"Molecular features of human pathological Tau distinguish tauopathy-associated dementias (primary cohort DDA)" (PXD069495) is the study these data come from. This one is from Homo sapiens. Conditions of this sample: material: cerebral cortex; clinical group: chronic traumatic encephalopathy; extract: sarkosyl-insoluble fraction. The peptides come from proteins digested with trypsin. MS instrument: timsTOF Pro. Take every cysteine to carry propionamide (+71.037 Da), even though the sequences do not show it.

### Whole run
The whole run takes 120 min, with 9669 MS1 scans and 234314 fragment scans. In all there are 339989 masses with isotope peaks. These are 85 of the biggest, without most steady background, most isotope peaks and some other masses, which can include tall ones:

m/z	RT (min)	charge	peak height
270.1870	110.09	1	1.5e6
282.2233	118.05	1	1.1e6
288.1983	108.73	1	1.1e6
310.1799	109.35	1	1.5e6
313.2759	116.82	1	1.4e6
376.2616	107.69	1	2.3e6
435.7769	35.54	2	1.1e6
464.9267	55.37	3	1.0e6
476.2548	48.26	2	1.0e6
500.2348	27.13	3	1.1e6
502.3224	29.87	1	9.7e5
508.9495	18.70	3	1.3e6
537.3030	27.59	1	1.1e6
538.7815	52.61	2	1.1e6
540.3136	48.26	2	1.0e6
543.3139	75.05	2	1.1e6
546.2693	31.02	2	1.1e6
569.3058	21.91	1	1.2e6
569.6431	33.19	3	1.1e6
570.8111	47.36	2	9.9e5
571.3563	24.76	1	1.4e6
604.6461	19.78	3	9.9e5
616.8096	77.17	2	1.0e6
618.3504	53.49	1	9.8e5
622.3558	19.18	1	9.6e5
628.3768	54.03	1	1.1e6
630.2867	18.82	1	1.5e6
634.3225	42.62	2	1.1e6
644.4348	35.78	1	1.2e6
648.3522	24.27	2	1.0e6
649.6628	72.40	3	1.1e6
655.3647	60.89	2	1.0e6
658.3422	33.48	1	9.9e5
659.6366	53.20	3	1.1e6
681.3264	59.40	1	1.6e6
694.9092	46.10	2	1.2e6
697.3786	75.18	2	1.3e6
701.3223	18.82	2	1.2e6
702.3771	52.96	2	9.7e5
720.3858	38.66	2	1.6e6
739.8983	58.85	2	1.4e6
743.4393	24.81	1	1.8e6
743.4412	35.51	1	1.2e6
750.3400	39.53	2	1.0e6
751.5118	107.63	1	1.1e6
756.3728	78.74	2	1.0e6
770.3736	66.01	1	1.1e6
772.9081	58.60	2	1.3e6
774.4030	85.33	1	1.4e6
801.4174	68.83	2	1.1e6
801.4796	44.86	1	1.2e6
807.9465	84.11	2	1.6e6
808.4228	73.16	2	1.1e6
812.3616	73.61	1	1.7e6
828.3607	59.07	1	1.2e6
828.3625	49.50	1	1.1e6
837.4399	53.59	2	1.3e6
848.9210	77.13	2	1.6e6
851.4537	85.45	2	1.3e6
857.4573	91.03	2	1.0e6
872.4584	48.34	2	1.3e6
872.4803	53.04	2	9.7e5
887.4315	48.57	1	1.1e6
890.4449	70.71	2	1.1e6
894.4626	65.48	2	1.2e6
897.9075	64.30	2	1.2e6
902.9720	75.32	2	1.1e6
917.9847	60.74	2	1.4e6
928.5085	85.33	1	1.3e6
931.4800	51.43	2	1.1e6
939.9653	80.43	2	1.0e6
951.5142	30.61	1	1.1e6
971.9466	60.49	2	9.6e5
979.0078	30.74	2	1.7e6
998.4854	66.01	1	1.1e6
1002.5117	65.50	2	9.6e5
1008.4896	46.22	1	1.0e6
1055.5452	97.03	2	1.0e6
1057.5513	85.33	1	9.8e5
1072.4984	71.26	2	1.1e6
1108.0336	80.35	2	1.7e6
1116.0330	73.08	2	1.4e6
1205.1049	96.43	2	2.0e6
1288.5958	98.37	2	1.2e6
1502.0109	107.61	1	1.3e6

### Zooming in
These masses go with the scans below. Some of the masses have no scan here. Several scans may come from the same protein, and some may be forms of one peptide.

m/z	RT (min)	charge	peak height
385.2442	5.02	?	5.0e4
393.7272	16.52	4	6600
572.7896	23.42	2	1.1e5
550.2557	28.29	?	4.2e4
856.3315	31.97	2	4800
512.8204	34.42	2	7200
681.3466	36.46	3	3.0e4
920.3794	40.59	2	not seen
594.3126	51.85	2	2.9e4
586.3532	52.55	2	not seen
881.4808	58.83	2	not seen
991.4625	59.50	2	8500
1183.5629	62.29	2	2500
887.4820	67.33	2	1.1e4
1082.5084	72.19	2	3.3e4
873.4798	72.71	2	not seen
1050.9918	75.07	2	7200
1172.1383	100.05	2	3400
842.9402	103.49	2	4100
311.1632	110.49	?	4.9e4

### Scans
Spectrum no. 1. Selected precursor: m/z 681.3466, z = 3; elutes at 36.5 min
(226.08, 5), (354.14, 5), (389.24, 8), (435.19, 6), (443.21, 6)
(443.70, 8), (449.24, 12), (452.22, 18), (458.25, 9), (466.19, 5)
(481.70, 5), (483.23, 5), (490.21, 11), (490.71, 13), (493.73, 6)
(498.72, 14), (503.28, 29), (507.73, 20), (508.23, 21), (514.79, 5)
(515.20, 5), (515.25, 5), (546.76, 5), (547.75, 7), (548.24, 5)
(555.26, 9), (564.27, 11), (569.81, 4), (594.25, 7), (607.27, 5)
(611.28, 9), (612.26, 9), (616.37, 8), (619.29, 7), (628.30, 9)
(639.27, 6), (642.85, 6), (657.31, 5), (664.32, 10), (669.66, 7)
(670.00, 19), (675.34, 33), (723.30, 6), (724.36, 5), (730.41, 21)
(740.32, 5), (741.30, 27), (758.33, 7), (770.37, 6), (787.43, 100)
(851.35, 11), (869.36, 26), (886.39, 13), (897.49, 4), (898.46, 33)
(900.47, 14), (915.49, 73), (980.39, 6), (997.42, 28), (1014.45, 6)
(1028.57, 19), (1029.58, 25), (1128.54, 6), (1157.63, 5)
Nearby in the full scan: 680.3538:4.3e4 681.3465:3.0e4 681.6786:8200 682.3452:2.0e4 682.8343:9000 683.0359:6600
Plausible peptides: {"QNEKEEQQLQGNINELK": "99%"}
From: Early endosome antigen 1 (EEA1, Q15075)
Marked peaks:
m/z 787.43: y(7)
m/z 915.49: y(8)
m/z 675.34: p-H2O^3
m/z 898.46: y(8)-NH3
m/z 503.28: y(4)
m/z 997.42: b(8)-NH3
m/z 741.30: b(6)-NH3
m/z 869.36: b(7)-NH3
m/z 1029.58: y(9) M+1
m/z 730.41: y(6)
m/z 508.23: b(8)^2 M+1
m/z 507.73: b(8)^2
m/z 1028.57: y(9)
m/z 900.47: y(15)^2
m/z 498.72: b(8)-H2O^2
m/z 886.39: b(7)
m/z 449.24: y(8)-H2O^2
m/z 564.27: b(9)^2
m/z 458.25: y(8)^2
m/z 611.28: b(5)-H2O
m/z 555.26: b(9)-H2O^2
m/z 612.26: b(5)-NH3
m/z 628.30: b(10)^2
m/z 616.37: y(5)
m/z 389.24: y(3)
m/z 443.70: b(7)^2
m/z 758.33: b(6)
m/z 619.29: b(10)-H2O^2
m/z 770.37: b(13)^2
m/z 435.19: b(7)-NH3^2
m/z 642.85: y(11)^2
m/z 1014.45: b(8)
m/z 226.08: b(2)-NH3
m/z 740.32: b(6)-H2O
m/z 483.23: b(4)-NH3
m/z 514.79: y(9)^2
m/z 354.14: b(3)-H2O
m/z 897.49: y(8)-H2O
m/z 569.81: y(10)-H2O^2

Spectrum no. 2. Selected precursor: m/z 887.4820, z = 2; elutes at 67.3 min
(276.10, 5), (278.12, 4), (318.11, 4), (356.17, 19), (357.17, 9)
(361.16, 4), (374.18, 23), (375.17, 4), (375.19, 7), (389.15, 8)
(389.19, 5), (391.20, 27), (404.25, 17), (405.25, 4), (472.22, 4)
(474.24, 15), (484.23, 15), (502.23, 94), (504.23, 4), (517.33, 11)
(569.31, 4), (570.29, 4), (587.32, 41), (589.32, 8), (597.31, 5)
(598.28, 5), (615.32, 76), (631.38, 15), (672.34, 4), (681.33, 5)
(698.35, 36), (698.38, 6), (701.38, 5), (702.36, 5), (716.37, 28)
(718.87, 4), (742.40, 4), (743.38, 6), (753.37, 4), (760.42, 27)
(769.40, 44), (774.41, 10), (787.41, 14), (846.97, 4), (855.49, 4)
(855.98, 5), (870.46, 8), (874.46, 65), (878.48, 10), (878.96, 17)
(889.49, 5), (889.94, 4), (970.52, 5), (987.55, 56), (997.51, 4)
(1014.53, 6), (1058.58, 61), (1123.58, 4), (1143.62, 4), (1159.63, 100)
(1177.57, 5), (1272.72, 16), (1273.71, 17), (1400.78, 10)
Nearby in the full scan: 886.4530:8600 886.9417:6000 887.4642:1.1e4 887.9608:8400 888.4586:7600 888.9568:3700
Plausible peptides: {"[Formyl]-LTMQITALNENLGTVK": "80%", "something unlisted": "20%"}
From: Early endosome antigen 1 (EEA1, Q15075), if the peptide is right
Marked peaks:
m/z 1159.63: y(11)
m/z 502.23: b(4)
m/z 615.32: b(5)
m/z 874.46: y(8)
m/z 1058.58: y(10)
m/z 987.55: y(9)
m/z 769.40: b(7)-H2O
m/z 587.32: a(5)
m/z 698.35: b(6)-H2O
m/z 716.37: b(6)
m/z 760.42: y(7)
m/z 374.18: b(3)
m/z 356.17: b(3)-H2O
m/z 404.25: y(4)
m/z 1273.71: y(12) M+1
m/z 878.96: p-NH3^2
m/z 1272.72: y(12)
m/z 631.38: y(6)
m/z 474.24: a(4)
m/z 484.23: b(4)-H2O
m/z 787.41: b(7)
m/z 517.33: y(5)
m/z 1400.78: y(13)
m/z 878.48: p-H2O^2
m/z 1014.53: b(9)
m/z 597.31: b(5)-H2O
m/z 598.28: b(5)-NH3
m/z 970.52: y(9)-NH3
m/z 361.16: internal-TMQ
m/z 742.40: y(7)-H2O
m/z 997.51: b(9)-NH3

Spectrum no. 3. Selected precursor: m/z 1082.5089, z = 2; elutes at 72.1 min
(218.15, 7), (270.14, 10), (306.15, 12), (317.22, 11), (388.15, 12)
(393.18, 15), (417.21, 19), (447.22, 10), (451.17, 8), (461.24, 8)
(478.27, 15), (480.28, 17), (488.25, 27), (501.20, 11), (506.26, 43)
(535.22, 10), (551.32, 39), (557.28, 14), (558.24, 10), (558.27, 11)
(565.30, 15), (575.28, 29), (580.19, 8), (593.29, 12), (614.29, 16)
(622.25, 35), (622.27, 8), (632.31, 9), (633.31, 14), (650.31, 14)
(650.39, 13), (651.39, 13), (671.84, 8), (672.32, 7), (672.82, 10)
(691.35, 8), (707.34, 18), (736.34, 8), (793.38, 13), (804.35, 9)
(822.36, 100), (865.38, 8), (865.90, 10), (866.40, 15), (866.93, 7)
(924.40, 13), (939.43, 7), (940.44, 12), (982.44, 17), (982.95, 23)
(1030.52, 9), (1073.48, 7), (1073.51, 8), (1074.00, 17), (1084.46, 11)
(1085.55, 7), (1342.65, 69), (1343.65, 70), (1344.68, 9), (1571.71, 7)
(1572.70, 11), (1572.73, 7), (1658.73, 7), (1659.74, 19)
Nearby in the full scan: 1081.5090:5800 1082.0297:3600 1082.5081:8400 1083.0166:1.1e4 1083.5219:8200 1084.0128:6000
Plausible peptides: {"SISFASGGDPDTTDYVAYVAK": "99%"}
From: SHC-transforming protein 3 (SHC3, Q92529) (or a close relative)
Marked peaks:
m/z 822.36: b(9)
m/z 1343.65: y(12) M+1
m/z 1342.65: y(12)
m/z 506.26: b(5)
m/z 551.32: y(5)
m/z 575.28: b(6)-H2O
m/z 488.25: b(5)-H2O
m/z 417.21: b(4)-H2O
m/z 707.34: b(8)
m/z 1074.00: p-NH3^2
m/z 982.44: y(19)^2
m/z 480.28: y(4)
m/z 614.29: y(11)-H2O^2
m/z 393.18: internal-SFAS
m/z 565.30: a(6)
m/z 557.28: y(10)-NH3^2
m/z 650.31: b(7)
m/z 650.39: y(6)
m/z 593.29: b(6)
m/z 317.22: y(3)
m/z 1572.70: y(15) M+1
m/z 270.14: b(3)-H2O
m/z 632.31: b(7)-H2O
m/z 804.35: b(9)-H2O
m/z 1073.51: p-H2O^2
m/z 865.38: y(17)^2
m/z 671.84: y(12)^2
m/z 1571.71: y(15)
m/z 1658.73: y(16)

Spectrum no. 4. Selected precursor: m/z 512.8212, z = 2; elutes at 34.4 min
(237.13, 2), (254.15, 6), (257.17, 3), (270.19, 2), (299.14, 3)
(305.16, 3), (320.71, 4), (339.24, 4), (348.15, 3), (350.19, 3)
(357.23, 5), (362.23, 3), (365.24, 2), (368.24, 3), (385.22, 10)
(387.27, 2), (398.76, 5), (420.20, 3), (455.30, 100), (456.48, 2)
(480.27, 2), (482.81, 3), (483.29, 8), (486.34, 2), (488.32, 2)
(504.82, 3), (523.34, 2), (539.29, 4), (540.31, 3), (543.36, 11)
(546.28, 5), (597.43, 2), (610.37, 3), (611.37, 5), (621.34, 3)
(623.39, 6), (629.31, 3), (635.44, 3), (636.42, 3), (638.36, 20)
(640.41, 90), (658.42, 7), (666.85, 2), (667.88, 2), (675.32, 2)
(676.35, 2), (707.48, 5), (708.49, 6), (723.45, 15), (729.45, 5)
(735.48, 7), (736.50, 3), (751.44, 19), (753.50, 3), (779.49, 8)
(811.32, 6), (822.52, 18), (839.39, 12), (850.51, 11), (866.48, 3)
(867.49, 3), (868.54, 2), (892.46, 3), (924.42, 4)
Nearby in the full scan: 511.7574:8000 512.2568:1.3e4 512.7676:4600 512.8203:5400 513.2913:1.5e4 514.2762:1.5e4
Plausible peptides: {"DLRPGVIVR": "99%"}
From: S-adenosylmethionine synthase isoform type-2 (MAT2A, P31153) (or a close relative)
Marked peaks:
m/z 455.30: y(8)^2
m/z 640.41: y(6)
m/z 638.36: b(6)
m/z 751.44: b(7)
m/z 822.52: a(8)
m/z 723.45: a(7)
m/z 850.51: b(8)
m/z 543.36: y(5)
m/z 385.22: b(3)
m/z 779.49: y(7)-NH3
m/z 623.39: y(6)-NH3
m/z 254.15: internal-PGV
m/z 398.76: y(7)^2
m/z 357.23: a(3)
m/z 320.71: y(6)^2
m/z 539.29: b(5)
m/z 621.34: b(6)-NH3
m/z 610.37: a(6)
m/z 387.27: y(3)
m/z 486.34: y(4)

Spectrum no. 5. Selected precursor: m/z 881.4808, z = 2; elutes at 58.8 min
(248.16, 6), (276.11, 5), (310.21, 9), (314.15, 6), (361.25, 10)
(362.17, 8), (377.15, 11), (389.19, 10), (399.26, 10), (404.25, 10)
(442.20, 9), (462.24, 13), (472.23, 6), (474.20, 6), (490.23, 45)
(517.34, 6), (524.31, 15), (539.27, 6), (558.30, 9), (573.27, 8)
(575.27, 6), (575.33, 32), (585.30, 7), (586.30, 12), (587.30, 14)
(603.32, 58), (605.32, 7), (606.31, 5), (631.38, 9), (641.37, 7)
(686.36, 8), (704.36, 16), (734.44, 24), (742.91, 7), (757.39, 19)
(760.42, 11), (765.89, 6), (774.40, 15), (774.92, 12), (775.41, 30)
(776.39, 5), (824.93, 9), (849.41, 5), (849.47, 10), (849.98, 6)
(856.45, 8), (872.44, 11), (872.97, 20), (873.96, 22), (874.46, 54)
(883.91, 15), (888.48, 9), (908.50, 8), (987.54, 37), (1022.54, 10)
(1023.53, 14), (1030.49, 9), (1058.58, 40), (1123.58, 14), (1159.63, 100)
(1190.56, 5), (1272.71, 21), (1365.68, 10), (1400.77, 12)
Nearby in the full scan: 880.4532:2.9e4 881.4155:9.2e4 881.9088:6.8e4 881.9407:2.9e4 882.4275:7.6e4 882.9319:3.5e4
Plausible peptides: {"LTM[Oxidation]QITALNENLGTVK": "99%"}
From: Early endosome antigen 1 (EEA1, Q15075)
Marked peaks:
m/z 1159.63: y(11)
m/z 603.32: b(5)
m/z 874.46: y(8)
m/z 490.23: b(4)
m/z 1058.58: y(10)
m/z 987.54: y(9)
m/z 575.33: a(5)
m/z 775.41: b(7)
m/z 1272.71: y(12)
m/z 872.97: p-NH3^2
m/z 757.39: b(7)-H2O
m/z 704.36: b(6)
m/z 774.40: y(14)^2
m/z 1400.77: y(13)
m/z 586.30: b(5)-NH3
m/z 760.42: y(7)
m/z 377.15: internal-TM[Oxidation]Q
m/z 399.26: internal-ITAL
m/z 404.25: y(4)
m/z 824.93: y(15)^2
m/z 631.38: y(6)
m/z 888.48: b(8)
m/z 686.36: b(6)-H2O
m/z 856.45: y(8)-H2O
m/z 362.17: b(3)
m/z 585.30: b(5)-H2O
m/z 517.34: y(5)
m/z 472.23: b(4)-H2O
m/z 765.89: y(14)-NH3^2

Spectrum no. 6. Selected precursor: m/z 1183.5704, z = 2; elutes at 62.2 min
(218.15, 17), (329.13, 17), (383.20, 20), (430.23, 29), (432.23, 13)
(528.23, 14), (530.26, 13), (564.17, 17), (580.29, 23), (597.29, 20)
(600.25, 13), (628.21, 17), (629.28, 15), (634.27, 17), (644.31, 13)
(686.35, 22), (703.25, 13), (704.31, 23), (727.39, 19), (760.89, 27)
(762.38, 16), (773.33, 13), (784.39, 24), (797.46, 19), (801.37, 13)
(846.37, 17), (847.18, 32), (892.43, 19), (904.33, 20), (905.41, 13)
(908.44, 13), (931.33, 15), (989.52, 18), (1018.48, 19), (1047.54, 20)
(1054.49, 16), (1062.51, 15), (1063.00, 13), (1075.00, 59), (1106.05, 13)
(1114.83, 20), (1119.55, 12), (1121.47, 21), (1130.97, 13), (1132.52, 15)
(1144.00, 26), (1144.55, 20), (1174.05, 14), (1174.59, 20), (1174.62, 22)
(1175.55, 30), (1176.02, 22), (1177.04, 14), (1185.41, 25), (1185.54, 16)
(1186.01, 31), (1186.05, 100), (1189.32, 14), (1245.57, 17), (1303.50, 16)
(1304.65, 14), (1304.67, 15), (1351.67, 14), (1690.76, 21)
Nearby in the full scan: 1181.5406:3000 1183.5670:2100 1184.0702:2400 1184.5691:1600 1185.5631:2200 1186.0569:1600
Plausible peptides: {"ICDQISDAVLDAHLQQDPDAK": "90%"}
From: S-adenosylmethionine synthase isoform type-2 (MAT2A, P31153)
Marked peaks:
m/z 1075.00: b(19)^2
m/z 430.23: y(4)
m/z 760.89: y(14)^2
m/z 218.15: y(2)
m/z 846.37: b(7)
m/z 528.23: y(5)-NH3
m/z 801.37: y(7)
m/z 644.31: b(5)

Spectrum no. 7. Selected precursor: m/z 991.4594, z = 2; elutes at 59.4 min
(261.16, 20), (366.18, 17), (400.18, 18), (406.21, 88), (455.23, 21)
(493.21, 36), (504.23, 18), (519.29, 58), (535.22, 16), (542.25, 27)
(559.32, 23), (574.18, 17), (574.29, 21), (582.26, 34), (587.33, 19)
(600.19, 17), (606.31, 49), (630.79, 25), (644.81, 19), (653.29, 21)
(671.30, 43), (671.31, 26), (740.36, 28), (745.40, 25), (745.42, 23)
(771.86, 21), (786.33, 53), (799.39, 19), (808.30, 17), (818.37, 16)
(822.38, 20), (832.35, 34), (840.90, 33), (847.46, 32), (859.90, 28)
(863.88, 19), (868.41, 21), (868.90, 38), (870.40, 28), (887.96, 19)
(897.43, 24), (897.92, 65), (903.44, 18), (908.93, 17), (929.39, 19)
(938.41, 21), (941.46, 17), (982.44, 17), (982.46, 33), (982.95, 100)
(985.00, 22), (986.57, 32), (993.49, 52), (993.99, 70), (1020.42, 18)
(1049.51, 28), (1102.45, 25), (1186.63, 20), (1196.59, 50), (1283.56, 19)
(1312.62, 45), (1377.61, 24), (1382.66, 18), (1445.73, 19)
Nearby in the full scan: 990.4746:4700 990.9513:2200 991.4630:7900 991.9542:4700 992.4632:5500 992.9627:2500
Plausible peptides: {"TSGGPEAADFSDQLSLGSSR": "99%"}
From: RNA polymerase II-associated protein 1 (RPAP1, Q9BWH6)
Marked peaks:
m/z 982.95: p-NH3^2
m/z 406.21: y(4)
m/z 519.29: y(5)
m/z 786.33: b(9)
m/z 1196.59: y(11)
m/z 606.31: y(6)
m/z 671.30: b(8)
m/z 868.90: y(17)^2
m/z 582.26: b(7)-H2O
m/z 982.46: p-H2O^2
m/z 847.46: y(8)
m/z 859.90: y(17)-H2O^2
m/z 1049.51: y(10)
m/z 897.43: y(18)^2
m/z 653.29: b(8)-H2O
m/z 1382.66: y(13)
m/z 400.18: b(5)
m/z 1020.42: b(11)

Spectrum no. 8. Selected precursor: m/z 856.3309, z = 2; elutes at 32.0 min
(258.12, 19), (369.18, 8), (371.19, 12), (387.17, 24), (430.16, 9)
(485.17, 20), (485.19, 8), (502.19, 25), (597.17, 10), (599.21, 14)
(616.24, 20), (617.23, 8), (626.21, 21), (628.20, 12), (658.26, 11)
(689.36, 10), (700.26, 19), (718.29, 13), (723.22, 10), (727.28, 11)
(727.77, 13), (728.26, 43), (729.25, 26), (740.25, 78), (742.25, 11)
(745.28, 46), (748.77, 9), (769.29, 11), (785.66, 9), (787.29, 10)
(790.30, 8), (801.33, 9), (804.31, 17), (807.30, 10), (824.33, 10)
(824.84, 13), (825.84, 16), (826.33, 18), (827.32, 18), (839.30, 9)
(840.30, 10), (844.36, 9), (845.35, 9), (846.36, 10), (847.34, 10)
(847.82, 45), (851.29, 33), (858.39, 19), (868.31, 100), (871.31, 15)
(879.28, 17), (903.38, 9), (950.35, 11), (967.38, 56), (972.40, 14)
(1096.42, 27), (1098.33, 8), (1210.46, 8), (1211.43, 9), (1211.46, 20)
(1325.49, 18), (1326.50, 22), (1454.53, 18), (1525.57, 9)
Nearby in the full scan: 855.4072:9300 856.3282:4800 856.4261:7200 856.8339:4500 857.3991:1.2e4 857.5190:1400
Plausible peptides: {"WAEDNEVQNCMACG": "99%"}
From: Early endosome antigen 1 (EEA1, Q15075)
Marked peaks:
m/z 868.31: y(7)
m/z 740.25: y(6)
m/z 967.38: y(8)
m/z 745.28: b(6)
m/z 847.82: p-NH3^2
m/z 728.26: b(6)-NH3
m/z 851.29: y(7)-NH3
m/z 1096.42: y(9)
m/z 502.19: b(4)
m/z 387.17: b(3)
m/z 1326.50: y(11) M+1
m/z 626.21: y(5)
m/z 616.24: b(5)
m/z 258.12: b(2)
m/z 1325.49: y(11)
m/z 826.33: b(7)-H2O
m/z 827.32: b(7)-NH3
m/z 1454.53: y(12)
m/z 599.21: b(5)-NH3
m/z 972.40: b(8)
m/z 950.35: y(8)-NH3
m/z 723.22: y(6)-NH3
m/z 1525.57: y(13)
m/z 1210.46: y(10)

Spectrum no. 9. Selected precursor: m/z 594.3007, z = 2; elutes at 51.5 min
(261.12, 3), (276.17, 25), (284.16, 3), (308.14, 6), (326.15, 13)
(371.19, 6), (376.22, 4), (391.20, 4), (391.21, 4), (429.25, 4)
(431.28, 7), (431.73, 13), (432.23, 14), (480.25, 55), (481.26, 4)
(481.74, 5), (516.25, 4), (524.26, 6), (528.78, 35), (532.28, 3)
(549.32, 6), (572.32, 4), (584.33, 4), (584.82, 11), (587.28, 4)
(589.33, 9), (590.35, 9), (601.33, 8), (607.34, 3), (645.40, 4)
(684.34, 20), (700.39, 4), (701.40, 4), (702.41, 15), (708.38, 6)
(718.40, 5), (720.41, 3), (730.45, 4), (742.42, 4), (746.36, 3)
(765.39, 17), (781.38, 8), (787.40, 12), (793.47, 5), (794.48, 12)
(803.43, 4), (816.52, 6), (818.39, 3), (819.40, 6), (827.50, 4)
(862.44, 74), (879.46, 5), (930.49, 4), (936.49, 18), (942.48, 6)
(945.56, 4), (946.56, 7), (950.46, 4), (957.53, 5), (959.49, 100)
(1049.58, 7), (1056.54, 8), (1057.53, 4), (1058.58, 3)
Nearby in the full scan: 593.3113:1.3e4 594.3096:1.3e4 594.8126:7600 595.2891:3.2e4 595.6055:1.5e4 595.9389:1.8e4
Plausible peptides: {"MPPPGGFLDTR": "99%"}
From: SHC-transforming protein 3 (SHC3, Q92529)
Marked peaks:
m/z 959.49: y(9)
m/z 862.44: y(8)
m/z 480.25: y(9)^2
m/z 528.78: y(10)^2
m/z 276.17: y(2)
m/z 765.39: y(7)
m/z 326.15: b(3)
m/z 431.73: y(8)^2
m/z 1056.54: y(10)
m/z 308.14: b(3)-H2O
m/z 708.38: y(6)
m/z 942.48: y(9)-NH3
m/z 587.28: internal-PGGFLD
m/z 391.20: y(3)

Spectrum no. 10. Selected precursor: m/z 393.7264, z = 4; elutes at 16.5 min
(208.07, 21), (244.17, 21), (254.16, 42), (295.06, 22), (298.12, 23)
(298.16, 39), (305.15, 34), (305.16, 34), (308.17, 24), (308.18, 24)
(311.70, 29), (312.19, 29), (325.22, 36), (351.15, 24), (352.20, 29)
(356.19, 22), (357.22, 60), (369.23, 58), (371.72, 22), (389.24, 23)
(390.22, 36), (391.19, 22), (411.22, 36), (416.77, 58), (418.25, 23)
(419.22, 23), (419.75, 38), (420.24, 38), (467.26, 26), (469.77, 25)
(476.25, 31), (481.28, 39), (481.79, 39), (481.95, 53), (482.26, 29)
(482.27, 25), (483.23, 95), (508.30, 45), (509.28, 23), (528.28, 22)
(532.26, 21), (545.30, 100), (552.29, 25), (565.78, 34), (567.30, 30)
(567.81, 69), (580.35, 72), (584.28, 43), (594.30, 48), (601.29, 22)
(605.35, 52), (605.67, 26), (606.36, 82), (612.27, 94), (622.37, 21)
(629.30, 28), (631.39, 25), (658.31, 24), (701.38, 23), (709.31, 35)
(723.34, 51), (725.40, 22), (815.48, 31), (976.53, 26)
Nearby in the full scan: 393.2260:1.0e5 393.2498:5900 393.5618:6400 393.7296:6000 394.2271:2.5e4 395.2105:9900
Plausible peptides: {"KGRPGDEPLPRPPR": "90%"}
From: SHC-transforming protein 3 (SHC3, Q92529)
Marked peaks:
m/z 369.23: y(3)
m/z 416.77: y(7)^2
m/z 605.35: y(5)-NH3
m/z 723.34: b(7)-NH3
m/z 594.30: b(6)-NH3
m/z 508.30: y(4)-NH3
m/z 254.16: y(2)-H2O
m/z 481.28: y(8)^2
m/z 481.79: y(8)^2 M+1
m/z 815.48: y(7)-NH3
m/z 567.30: y(10)^2
m/z 311.70: y(5)^2
m/z 352.20: y(3)-NH3
m/z 419.22: b(8)^2
m/z 622.37: y(5)

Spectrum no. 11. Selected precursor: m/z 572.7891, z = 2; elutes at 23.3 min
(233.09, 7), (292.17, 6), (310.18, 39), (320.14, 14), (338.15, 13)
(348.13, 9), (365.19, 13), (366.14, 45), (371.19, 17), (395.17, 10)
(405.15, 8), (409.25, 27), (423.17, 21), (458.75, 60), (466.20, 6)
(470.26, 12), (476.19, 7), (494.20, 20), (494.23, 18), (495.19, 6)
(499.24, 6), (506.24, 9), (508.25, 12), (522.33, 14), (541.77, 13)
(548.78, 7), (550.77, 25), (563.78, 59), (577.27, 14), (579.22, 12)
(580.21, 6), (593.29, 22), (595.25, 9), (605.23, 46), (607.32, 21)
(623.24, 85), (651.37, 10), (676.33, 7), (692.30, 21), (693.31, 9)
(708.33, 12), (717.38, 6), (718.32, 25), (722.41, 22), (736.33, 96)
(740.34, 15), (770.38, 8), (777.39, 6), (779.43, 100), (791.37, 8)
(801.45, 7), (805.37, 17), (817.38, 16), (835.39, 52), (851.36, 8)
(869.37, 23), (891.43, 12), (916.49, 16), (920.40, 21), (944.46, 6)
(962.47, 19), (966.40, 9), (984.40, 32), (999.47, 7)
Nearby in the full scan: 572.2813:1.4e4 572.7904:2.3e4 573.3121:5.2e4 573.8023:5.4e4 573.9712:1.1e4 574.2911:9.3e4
Plausible peptides: no confident match

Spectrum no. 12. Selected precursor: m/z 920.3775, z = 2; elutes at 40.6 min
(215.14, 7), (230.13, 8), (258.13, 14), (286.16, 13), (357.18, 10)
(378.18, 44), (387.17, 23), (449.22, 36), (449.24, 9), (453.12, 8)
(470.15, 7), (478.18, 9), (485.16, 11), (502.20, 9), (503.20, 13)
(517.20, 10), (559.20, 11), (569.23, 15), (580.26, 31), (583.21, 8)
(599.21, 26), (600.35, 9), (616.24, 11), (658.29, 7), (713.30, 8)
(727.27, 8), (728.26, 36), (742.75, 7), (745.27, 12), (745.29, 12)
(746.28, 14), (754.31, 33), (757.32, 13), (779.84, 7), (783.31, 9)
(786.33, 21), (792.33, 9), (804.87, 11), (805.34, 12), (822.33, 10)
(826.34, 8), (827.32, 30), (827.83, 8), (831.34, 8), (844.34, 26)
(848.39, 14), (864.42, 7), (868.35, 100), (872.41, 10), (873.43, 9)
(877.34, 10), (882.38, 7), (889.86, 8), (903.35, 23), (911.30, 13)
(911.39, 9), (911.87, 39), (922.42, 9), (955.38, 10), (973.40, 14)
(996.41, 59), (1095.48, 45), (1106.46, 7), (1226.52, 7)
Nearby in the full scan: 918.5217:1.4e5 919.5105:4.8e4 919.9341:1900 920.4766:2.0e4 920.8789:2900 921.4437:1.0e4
Against scan 8, the neutral mass is about 128.09 Da heavier. Shared peaks include that scan's b(3), b(5) and b(6). Shifted by that mass: scan 8's y(5) to 754.31 (y(6) here), y(6) to 868.35 (y(7) here), y(7) to 996.41 (y(8) here), y(8) to 1095.48 (y(9) here).
Plausible peptides: {"WAEDNEVQNCMACGK": "99%"}
From: Early endosome antigen 1 (EEA1, Q15075)
Marked peaks:
m/z 868.35: y(7)
m/z 996.41: y(8)
m/z 1095.48: y(9)
m/z 378.18: y(3)
m/z 911.87: p-NH3^2
m/z 728.26: b(6)-NH3
m/z 449.22: y(4)
m/z 754.31: y(6)
m/z 580.26: y(5)
m/z 827.32: b(7)-NH3
m/z 844.34: b(7)
m/z 599.21: b(5)-NH3
m/z 387.17: b(3)
m/z 745.27: b(6)
m/z 616.24: b(5)
m/z 955.38: b(8)-NH3
m/z 357.18: internal-EVQ
m/z 783.31: y(13)-NH3^2
m/z 826.34: b(7)-H2O
m/z 230.13: a(2)
m/z 727.27: b(6)-H2O

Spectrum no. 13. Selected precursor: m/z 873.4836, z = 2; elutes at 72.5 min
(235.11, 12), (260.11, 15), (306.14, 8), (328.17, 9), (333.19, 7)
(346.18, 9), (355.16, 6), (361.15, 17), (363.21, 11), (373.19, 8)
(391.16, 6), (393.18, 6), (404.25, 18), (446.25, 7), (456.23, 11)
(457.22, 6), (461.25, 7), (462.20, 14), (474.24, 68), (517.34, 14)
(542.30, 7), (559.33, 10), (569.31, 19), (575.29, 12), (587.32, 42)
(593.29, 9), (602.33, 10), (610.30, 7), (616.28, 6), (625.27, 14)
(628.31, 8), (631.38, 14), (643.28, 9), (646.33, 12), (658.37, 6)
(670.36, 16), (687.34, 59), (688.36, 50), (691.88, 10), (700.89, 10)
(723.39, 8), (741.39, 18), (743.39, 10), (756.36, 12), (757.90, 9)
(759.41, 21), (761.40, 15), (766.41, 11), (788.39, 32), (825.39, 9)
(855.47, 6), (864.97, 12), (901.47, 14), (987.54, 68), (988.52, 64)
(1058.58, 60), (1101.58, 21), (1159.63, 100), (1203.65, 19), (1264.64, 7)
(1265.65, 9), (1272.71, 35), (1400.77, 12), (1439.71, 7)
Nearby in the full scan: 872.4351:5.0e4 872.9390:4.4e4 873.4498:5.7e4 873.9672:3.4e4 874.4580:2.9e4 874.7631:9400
Compared with scan 5, this peptide measures about 15.99 Da lighter. Recurring here: that scan's y(4), y(5), y(6), y(9), y(10), y(11), y(12) and y(13). Moved by the same mass, divided by the ion's charge: that scan's b(3) to 346.18, b(4) to 474.24, b(5) to 587.32, b(7) to 759.41, y(14)^2 to 766.41.
Plausible peptides: {"LTMQITALNENLGTVK": "99%"}
From: Early endosome antigen 1 (EEA1, Q15075)
Marked peaks:
m/z 1159.63: y(11)
m/z 474.24: b(4)
m/z 987.54: y(9)
m/z 1058.58: y(10)
m/z 587.32: b(5)
m/z 1272.71: y(12)
m/z 759.41: b(7)
m/z 569.31: b(5)-H2O
m/z 404.25: y(4)
m/z 741.39: b(7)-H2O
m/z 361.15: internal-TMQ
m/z 670.36: b(6)-H2O
m/z 260.11: internal-MQ
m/z 631.38: y(6)
m/z 517.34: y(5)
m/z 864.97: p-NH3^2
m/z 1400.77: y(13)
m/z 766.41: y(14)^2
m/z 456.23: b(4)-H2O
m/z 700.89: y(13)^2
m/z 559.33: a(5)
m/z 743.39: y(7)-NH3
m/z 691.88: y(13)-H2O^2
m/z 328.17: b(3)-H2O
m/z 346.18: b(3)
m/z 757.90: y(14)-NH3^2
m/z 373.19: internal-MQI
m/z 446.25: a(4)
m/z 855.47: b(8)-NH3
Likely interfering peptide: YAASSYLSLTPEQWK/2 at m/z 872.42, with b(2) 235.11, b(3) 306.14, y(2) 333.19, b(4) 393.18, y(3) 461.25, y(5) 687.34, b(7) 756.36, y(6) 788.39, y(7) 901.47

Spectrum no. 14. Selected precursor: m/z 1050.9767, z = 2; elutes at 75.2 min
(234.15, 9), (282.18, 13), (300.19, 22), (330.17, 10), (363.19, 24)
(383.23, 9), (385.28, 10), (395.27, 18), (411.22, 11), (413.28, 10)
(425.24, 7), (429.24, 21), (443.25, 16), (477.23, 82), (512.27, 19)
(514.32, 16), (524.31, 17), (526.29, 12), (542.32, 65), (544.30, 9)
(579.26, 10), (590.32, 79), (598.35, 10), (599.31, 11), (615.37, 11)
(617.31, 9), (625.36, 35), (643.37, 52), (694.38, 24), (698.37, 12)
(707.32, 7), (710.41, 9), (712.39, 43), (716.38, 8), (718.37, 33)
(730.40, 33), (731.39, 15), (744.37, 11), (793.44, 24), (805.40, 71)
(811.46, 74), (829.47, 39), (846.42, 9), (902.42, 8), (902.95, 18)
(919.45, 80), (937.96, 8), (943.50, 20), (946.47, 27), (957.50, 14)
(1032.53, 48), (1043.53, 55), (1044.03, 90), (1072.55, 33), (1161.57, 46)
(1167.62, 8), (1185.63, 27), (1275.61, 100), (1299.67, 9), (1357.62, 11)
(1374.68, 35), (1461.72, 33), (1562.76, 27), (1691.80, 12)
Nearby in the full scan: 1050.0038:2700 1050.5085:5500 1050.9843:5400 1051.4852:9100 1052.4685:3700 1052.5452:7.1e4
Plausible peptides: {"MLEELQAETWYQGEMSR": "60%", "something unlisted": "40%"}
From: SHC-transforming protein 3 (SHC3, Q92529), if the peptide is right
Marked peaks:
m/z 744.37: b(6)
m/z 579.26: y(5)
m/z 707.32: y(6)

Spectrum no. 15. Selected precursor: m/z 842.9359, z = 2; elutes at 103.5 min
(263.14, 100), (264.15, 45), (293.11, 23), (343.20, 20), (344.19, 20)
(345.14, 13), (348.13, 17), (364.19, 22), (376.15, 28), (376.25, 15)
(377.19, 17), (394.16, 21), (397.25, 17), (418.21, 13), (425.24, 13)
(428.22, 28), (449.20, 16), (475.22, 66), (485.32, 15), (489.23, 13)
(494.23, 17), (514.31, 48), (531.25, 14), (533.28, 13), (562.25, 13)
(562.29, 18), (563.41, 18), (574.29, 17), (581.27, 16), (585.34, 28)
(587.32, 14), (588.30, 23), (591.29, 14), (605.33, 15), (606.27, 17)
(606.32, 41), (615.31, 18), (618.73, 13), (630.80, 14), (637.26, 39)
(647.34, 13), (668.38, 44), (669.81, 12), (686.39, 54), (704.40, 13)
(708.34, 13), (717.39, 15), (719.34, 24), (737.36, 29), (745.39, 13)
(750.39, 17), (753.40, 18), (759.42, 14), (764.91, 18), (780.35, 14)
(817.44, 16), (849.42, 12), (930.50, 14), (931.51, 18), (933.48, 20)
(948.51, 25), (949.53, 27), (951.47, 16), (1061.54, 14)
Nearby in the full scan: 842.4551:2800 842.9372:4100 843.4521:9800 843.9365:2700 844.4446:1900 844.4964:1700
Plausible peptides: {"YETVIMPVFGIATPF": "99%"}
From: FACT complex subunit SPT16 (SUPT16H, Q9Y5B9)
Marked peaks:
m/z 263.14: y(2)
m/z 475.22: b(4)-H2O
m/z 514.31: internal-PVFGI
m/z 606.32: b(5)
m/z 737.36: b(6)
m/z 585.34: internal-PVFGIA
m/z 376.15: b(3)-H2O
m/z 948.51: y(9)
m/z 719.34: b(6)-H2O
m/z 588.30: b(5)-H2O
m/z 293.11: b(2)
m/z 364.19: y(3)
m/z 394.16: b(3)
m/z 933.48: b(8)
m/z 343.20: internal-GIAT
m/z 605.33: y(6)
m/z 1061.54: y(10)-H2O
m/z 587.32: y(6)-H2O
m/z 930.50: y(9)-H2O

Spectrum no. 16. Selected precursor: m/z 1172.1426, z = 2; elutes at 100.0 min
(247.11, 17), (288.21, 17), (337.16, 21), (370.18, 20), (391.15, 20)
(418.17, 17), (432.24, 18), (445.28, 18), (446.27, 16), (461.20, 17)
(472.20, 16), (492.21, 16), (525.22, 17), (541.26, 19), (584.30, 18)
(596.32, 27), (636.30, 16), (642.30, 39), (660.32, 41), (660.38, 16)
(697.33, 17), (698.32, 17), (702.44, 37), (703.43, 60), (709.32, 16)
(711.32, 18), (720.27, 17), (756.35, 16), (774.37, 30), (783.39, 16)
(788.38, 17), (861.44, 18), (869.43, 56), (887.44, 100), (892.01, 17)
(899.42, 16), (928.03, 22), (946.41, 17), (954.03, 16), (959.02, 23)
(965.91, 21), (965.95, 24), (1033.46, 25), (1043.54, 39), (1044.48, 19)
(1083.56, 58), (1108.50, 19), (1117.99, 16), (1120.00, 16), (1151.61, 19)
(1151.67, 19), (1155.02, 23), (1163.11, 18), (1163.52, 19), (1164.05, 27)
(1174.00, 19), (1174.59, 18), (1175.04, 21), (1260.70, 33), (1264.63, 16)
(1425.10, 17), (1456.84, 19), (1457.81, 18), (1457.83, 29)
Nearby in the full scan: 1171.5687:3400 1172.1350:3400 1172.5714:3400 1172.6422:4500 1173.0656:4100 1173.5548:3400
Plausible peptides: {"DTSSVAVNLPVPSGVAFPAVFLR": "90%"}
From: RNA polymerase II-associated protein 1 (RPAP1, Q9BWH6)
Marked peaks:
m/z 887.44: b(9)
m/z 1083.56: b(11)
m/z 869.43: b(9)-H2O
m/z 660.32: b(7)
m/z 642.30: b(7)-H2O
m/z 702.44: y(6)
m/z 1260.70: y(12)
m/z 774.37: b(8)
m/z 1457.83: y(14) M+1
m/z 391.15: b(4)
m/z 1456.84: y(14)
m/z 1163.11: p-H2O^2
m/z 288.21: y(2)
m/z 892.01: y(17)^2
m/z 756.35: b(8)-H2O
m/z 472.20: b(5)-H2O

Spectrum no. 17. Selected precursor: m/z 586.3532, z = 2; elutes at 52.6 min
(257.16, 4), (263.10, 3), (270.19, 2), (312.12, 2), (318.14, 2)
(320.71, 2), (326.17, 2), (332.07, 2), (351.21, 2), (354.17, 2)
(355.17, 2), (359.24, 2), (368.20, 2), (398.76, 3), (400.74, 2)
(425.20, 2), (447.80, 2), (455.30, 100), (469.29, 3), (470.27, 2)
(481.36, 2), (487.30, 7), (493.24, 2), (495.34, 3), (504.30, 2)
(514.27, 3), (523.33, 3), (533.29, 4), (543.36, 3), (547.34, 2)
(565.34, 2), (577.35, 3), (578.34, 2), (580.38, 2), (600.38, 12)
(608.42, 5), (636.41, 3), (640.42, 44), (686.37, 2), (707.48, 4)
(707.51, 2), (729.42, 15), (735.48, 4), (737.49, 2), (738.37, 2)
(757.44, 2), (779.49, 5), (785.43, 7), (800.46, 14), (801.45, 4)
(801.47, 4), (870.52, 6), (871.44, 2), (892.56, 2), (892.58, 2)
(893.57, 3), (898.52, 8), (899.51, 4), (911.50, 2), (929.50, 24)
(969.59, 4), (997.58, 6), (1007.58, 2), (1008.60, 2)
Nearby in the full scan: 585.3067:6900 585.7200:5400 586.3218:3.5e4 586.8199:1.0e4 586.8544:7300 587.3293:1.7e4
Against scan 4, this peptide measures about 147.06 Da heavier. Recurring here: scan 4's y(5), y(6), y(6)^2, y(7)^2 and y(8)^2. Shifted by that mass: that scan's b(5) to 686.37 (b(6) here), b(6) to 785.43 (b(7) here), b(7) to 898.52 (b(8) here), b(8) to 997.58 (b(9) here).
Plausible peptides: {"FDLRPGVIVR": "99%"}
From: S-adenosylmethionine synthase isoform type-2 (MAT2A, P31153) (or a close relative)
Marked peaks:
m/z 455.30: y(8)^2
m/z 640.42: y(6)
m/z 898.52: b(8)
m/z 785.43: b(7)
m/z 997.58: b(9)
m/z 870.52: a(8)
m/z 779.49: y(7)-NH3
m/z 969.59: a(9)
m/z 257.16: y(2)-NH3
m/z 398.76: y(7)^2
m/z 263.10: b(2)
m/z 514.27: b(4)-H2O
m/z 577.35: p-H2O^2
m/z 543.36: y(5)
m/z 686.37: b(6)
m/z 504.30: y(9)-NH3^2
m/z 892.58: y(8)-NH3
m/z 757.44: a(7)
m/z 270.19: internal-LR
m/z 320.71: y(6)^2
m/z 1007.58: y(9)-NH3

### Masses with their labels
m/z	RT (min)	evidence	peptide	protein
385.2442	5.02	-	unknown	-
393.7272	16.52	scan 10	KGRPGDEPLPRPPR	SHC3
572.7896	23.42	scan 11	unknown	-
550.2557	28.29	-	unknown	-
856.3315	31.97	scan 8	WAEDNEVQNCMACG	EEA1
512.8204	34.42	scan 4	DLRPGVIVR	MAT2A (or a close relative)
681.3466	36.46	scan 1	QNEKEEQQLQGNINELK	EEA1
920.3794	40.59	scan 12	WAEDNEVQNCMACGK	EEA1
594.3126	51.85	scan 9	MPPPGGFLDTR	SHC3
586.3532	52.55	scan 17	FDLRPGVIVR	MAT2A (or a close relative)
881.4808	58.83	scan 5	LTM[Oxidation]QITALNENLGTVK	EEA1
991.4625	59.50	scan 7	TSGGPEAADFSDQLSLGSSR	RPAP1
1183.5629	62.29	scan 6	ICDQISDAVLDAHLQQDPDAK	MAT2A
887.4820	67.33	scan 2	[Formyl]-LTMQITALNENLGTVK (uncertain)	EEA1, if the peptide is right
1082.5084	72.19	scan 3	SISFASGGDPDTTDYVAYVAK	SHC3 (or a close relative)
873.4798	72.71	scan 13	LTMQITALNENLGTVK	EEA1
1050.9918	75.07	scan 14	MLEELQAETWYQGEMSR (uncertain)	SHC3, if the peptide is right
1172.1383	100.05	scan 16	DTSSVAVNLPVPSGVAFPAVFLR	RPAP1
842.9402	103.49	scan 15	YETVIMPVFGIATPF	SUPT16H
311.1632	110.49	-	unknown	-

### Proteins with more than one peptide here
- Scans 1, 5, 8, 12 and 13: 4 peptides of Early endosome antigen 1 (EEA1, Q15075). These scans cover residues 949-965, 1239-1254 and 1349-1363 of its 1411 residues. Scan 2 may belong here too.
- Scans 3, 9 and 10: 3 peptides of SHC-transforming protein 3 (SHC3, Q92529). These scans cover residues 126-139, 252-272 and 349-359 of its 594 residues. 1 of the peptides could also come from a close relative. Scan 14 may belong here too.
- Scans 4, 6 and 17: 3 peptides of S-adenosylmethionine synthase isoform type-2 (MAT2A, P31153). These scans cover residues 33-53 and 353-362 of its 395 residues. 2 of the peptides could also come from a close relative.
- Scans 7 and 16: 2 peptides of RNA polymerase II-associated protein 1 (RPAP1, Q9BWH6). These scans cover residues 113-135 and 1016-1035 of its 1393 residues.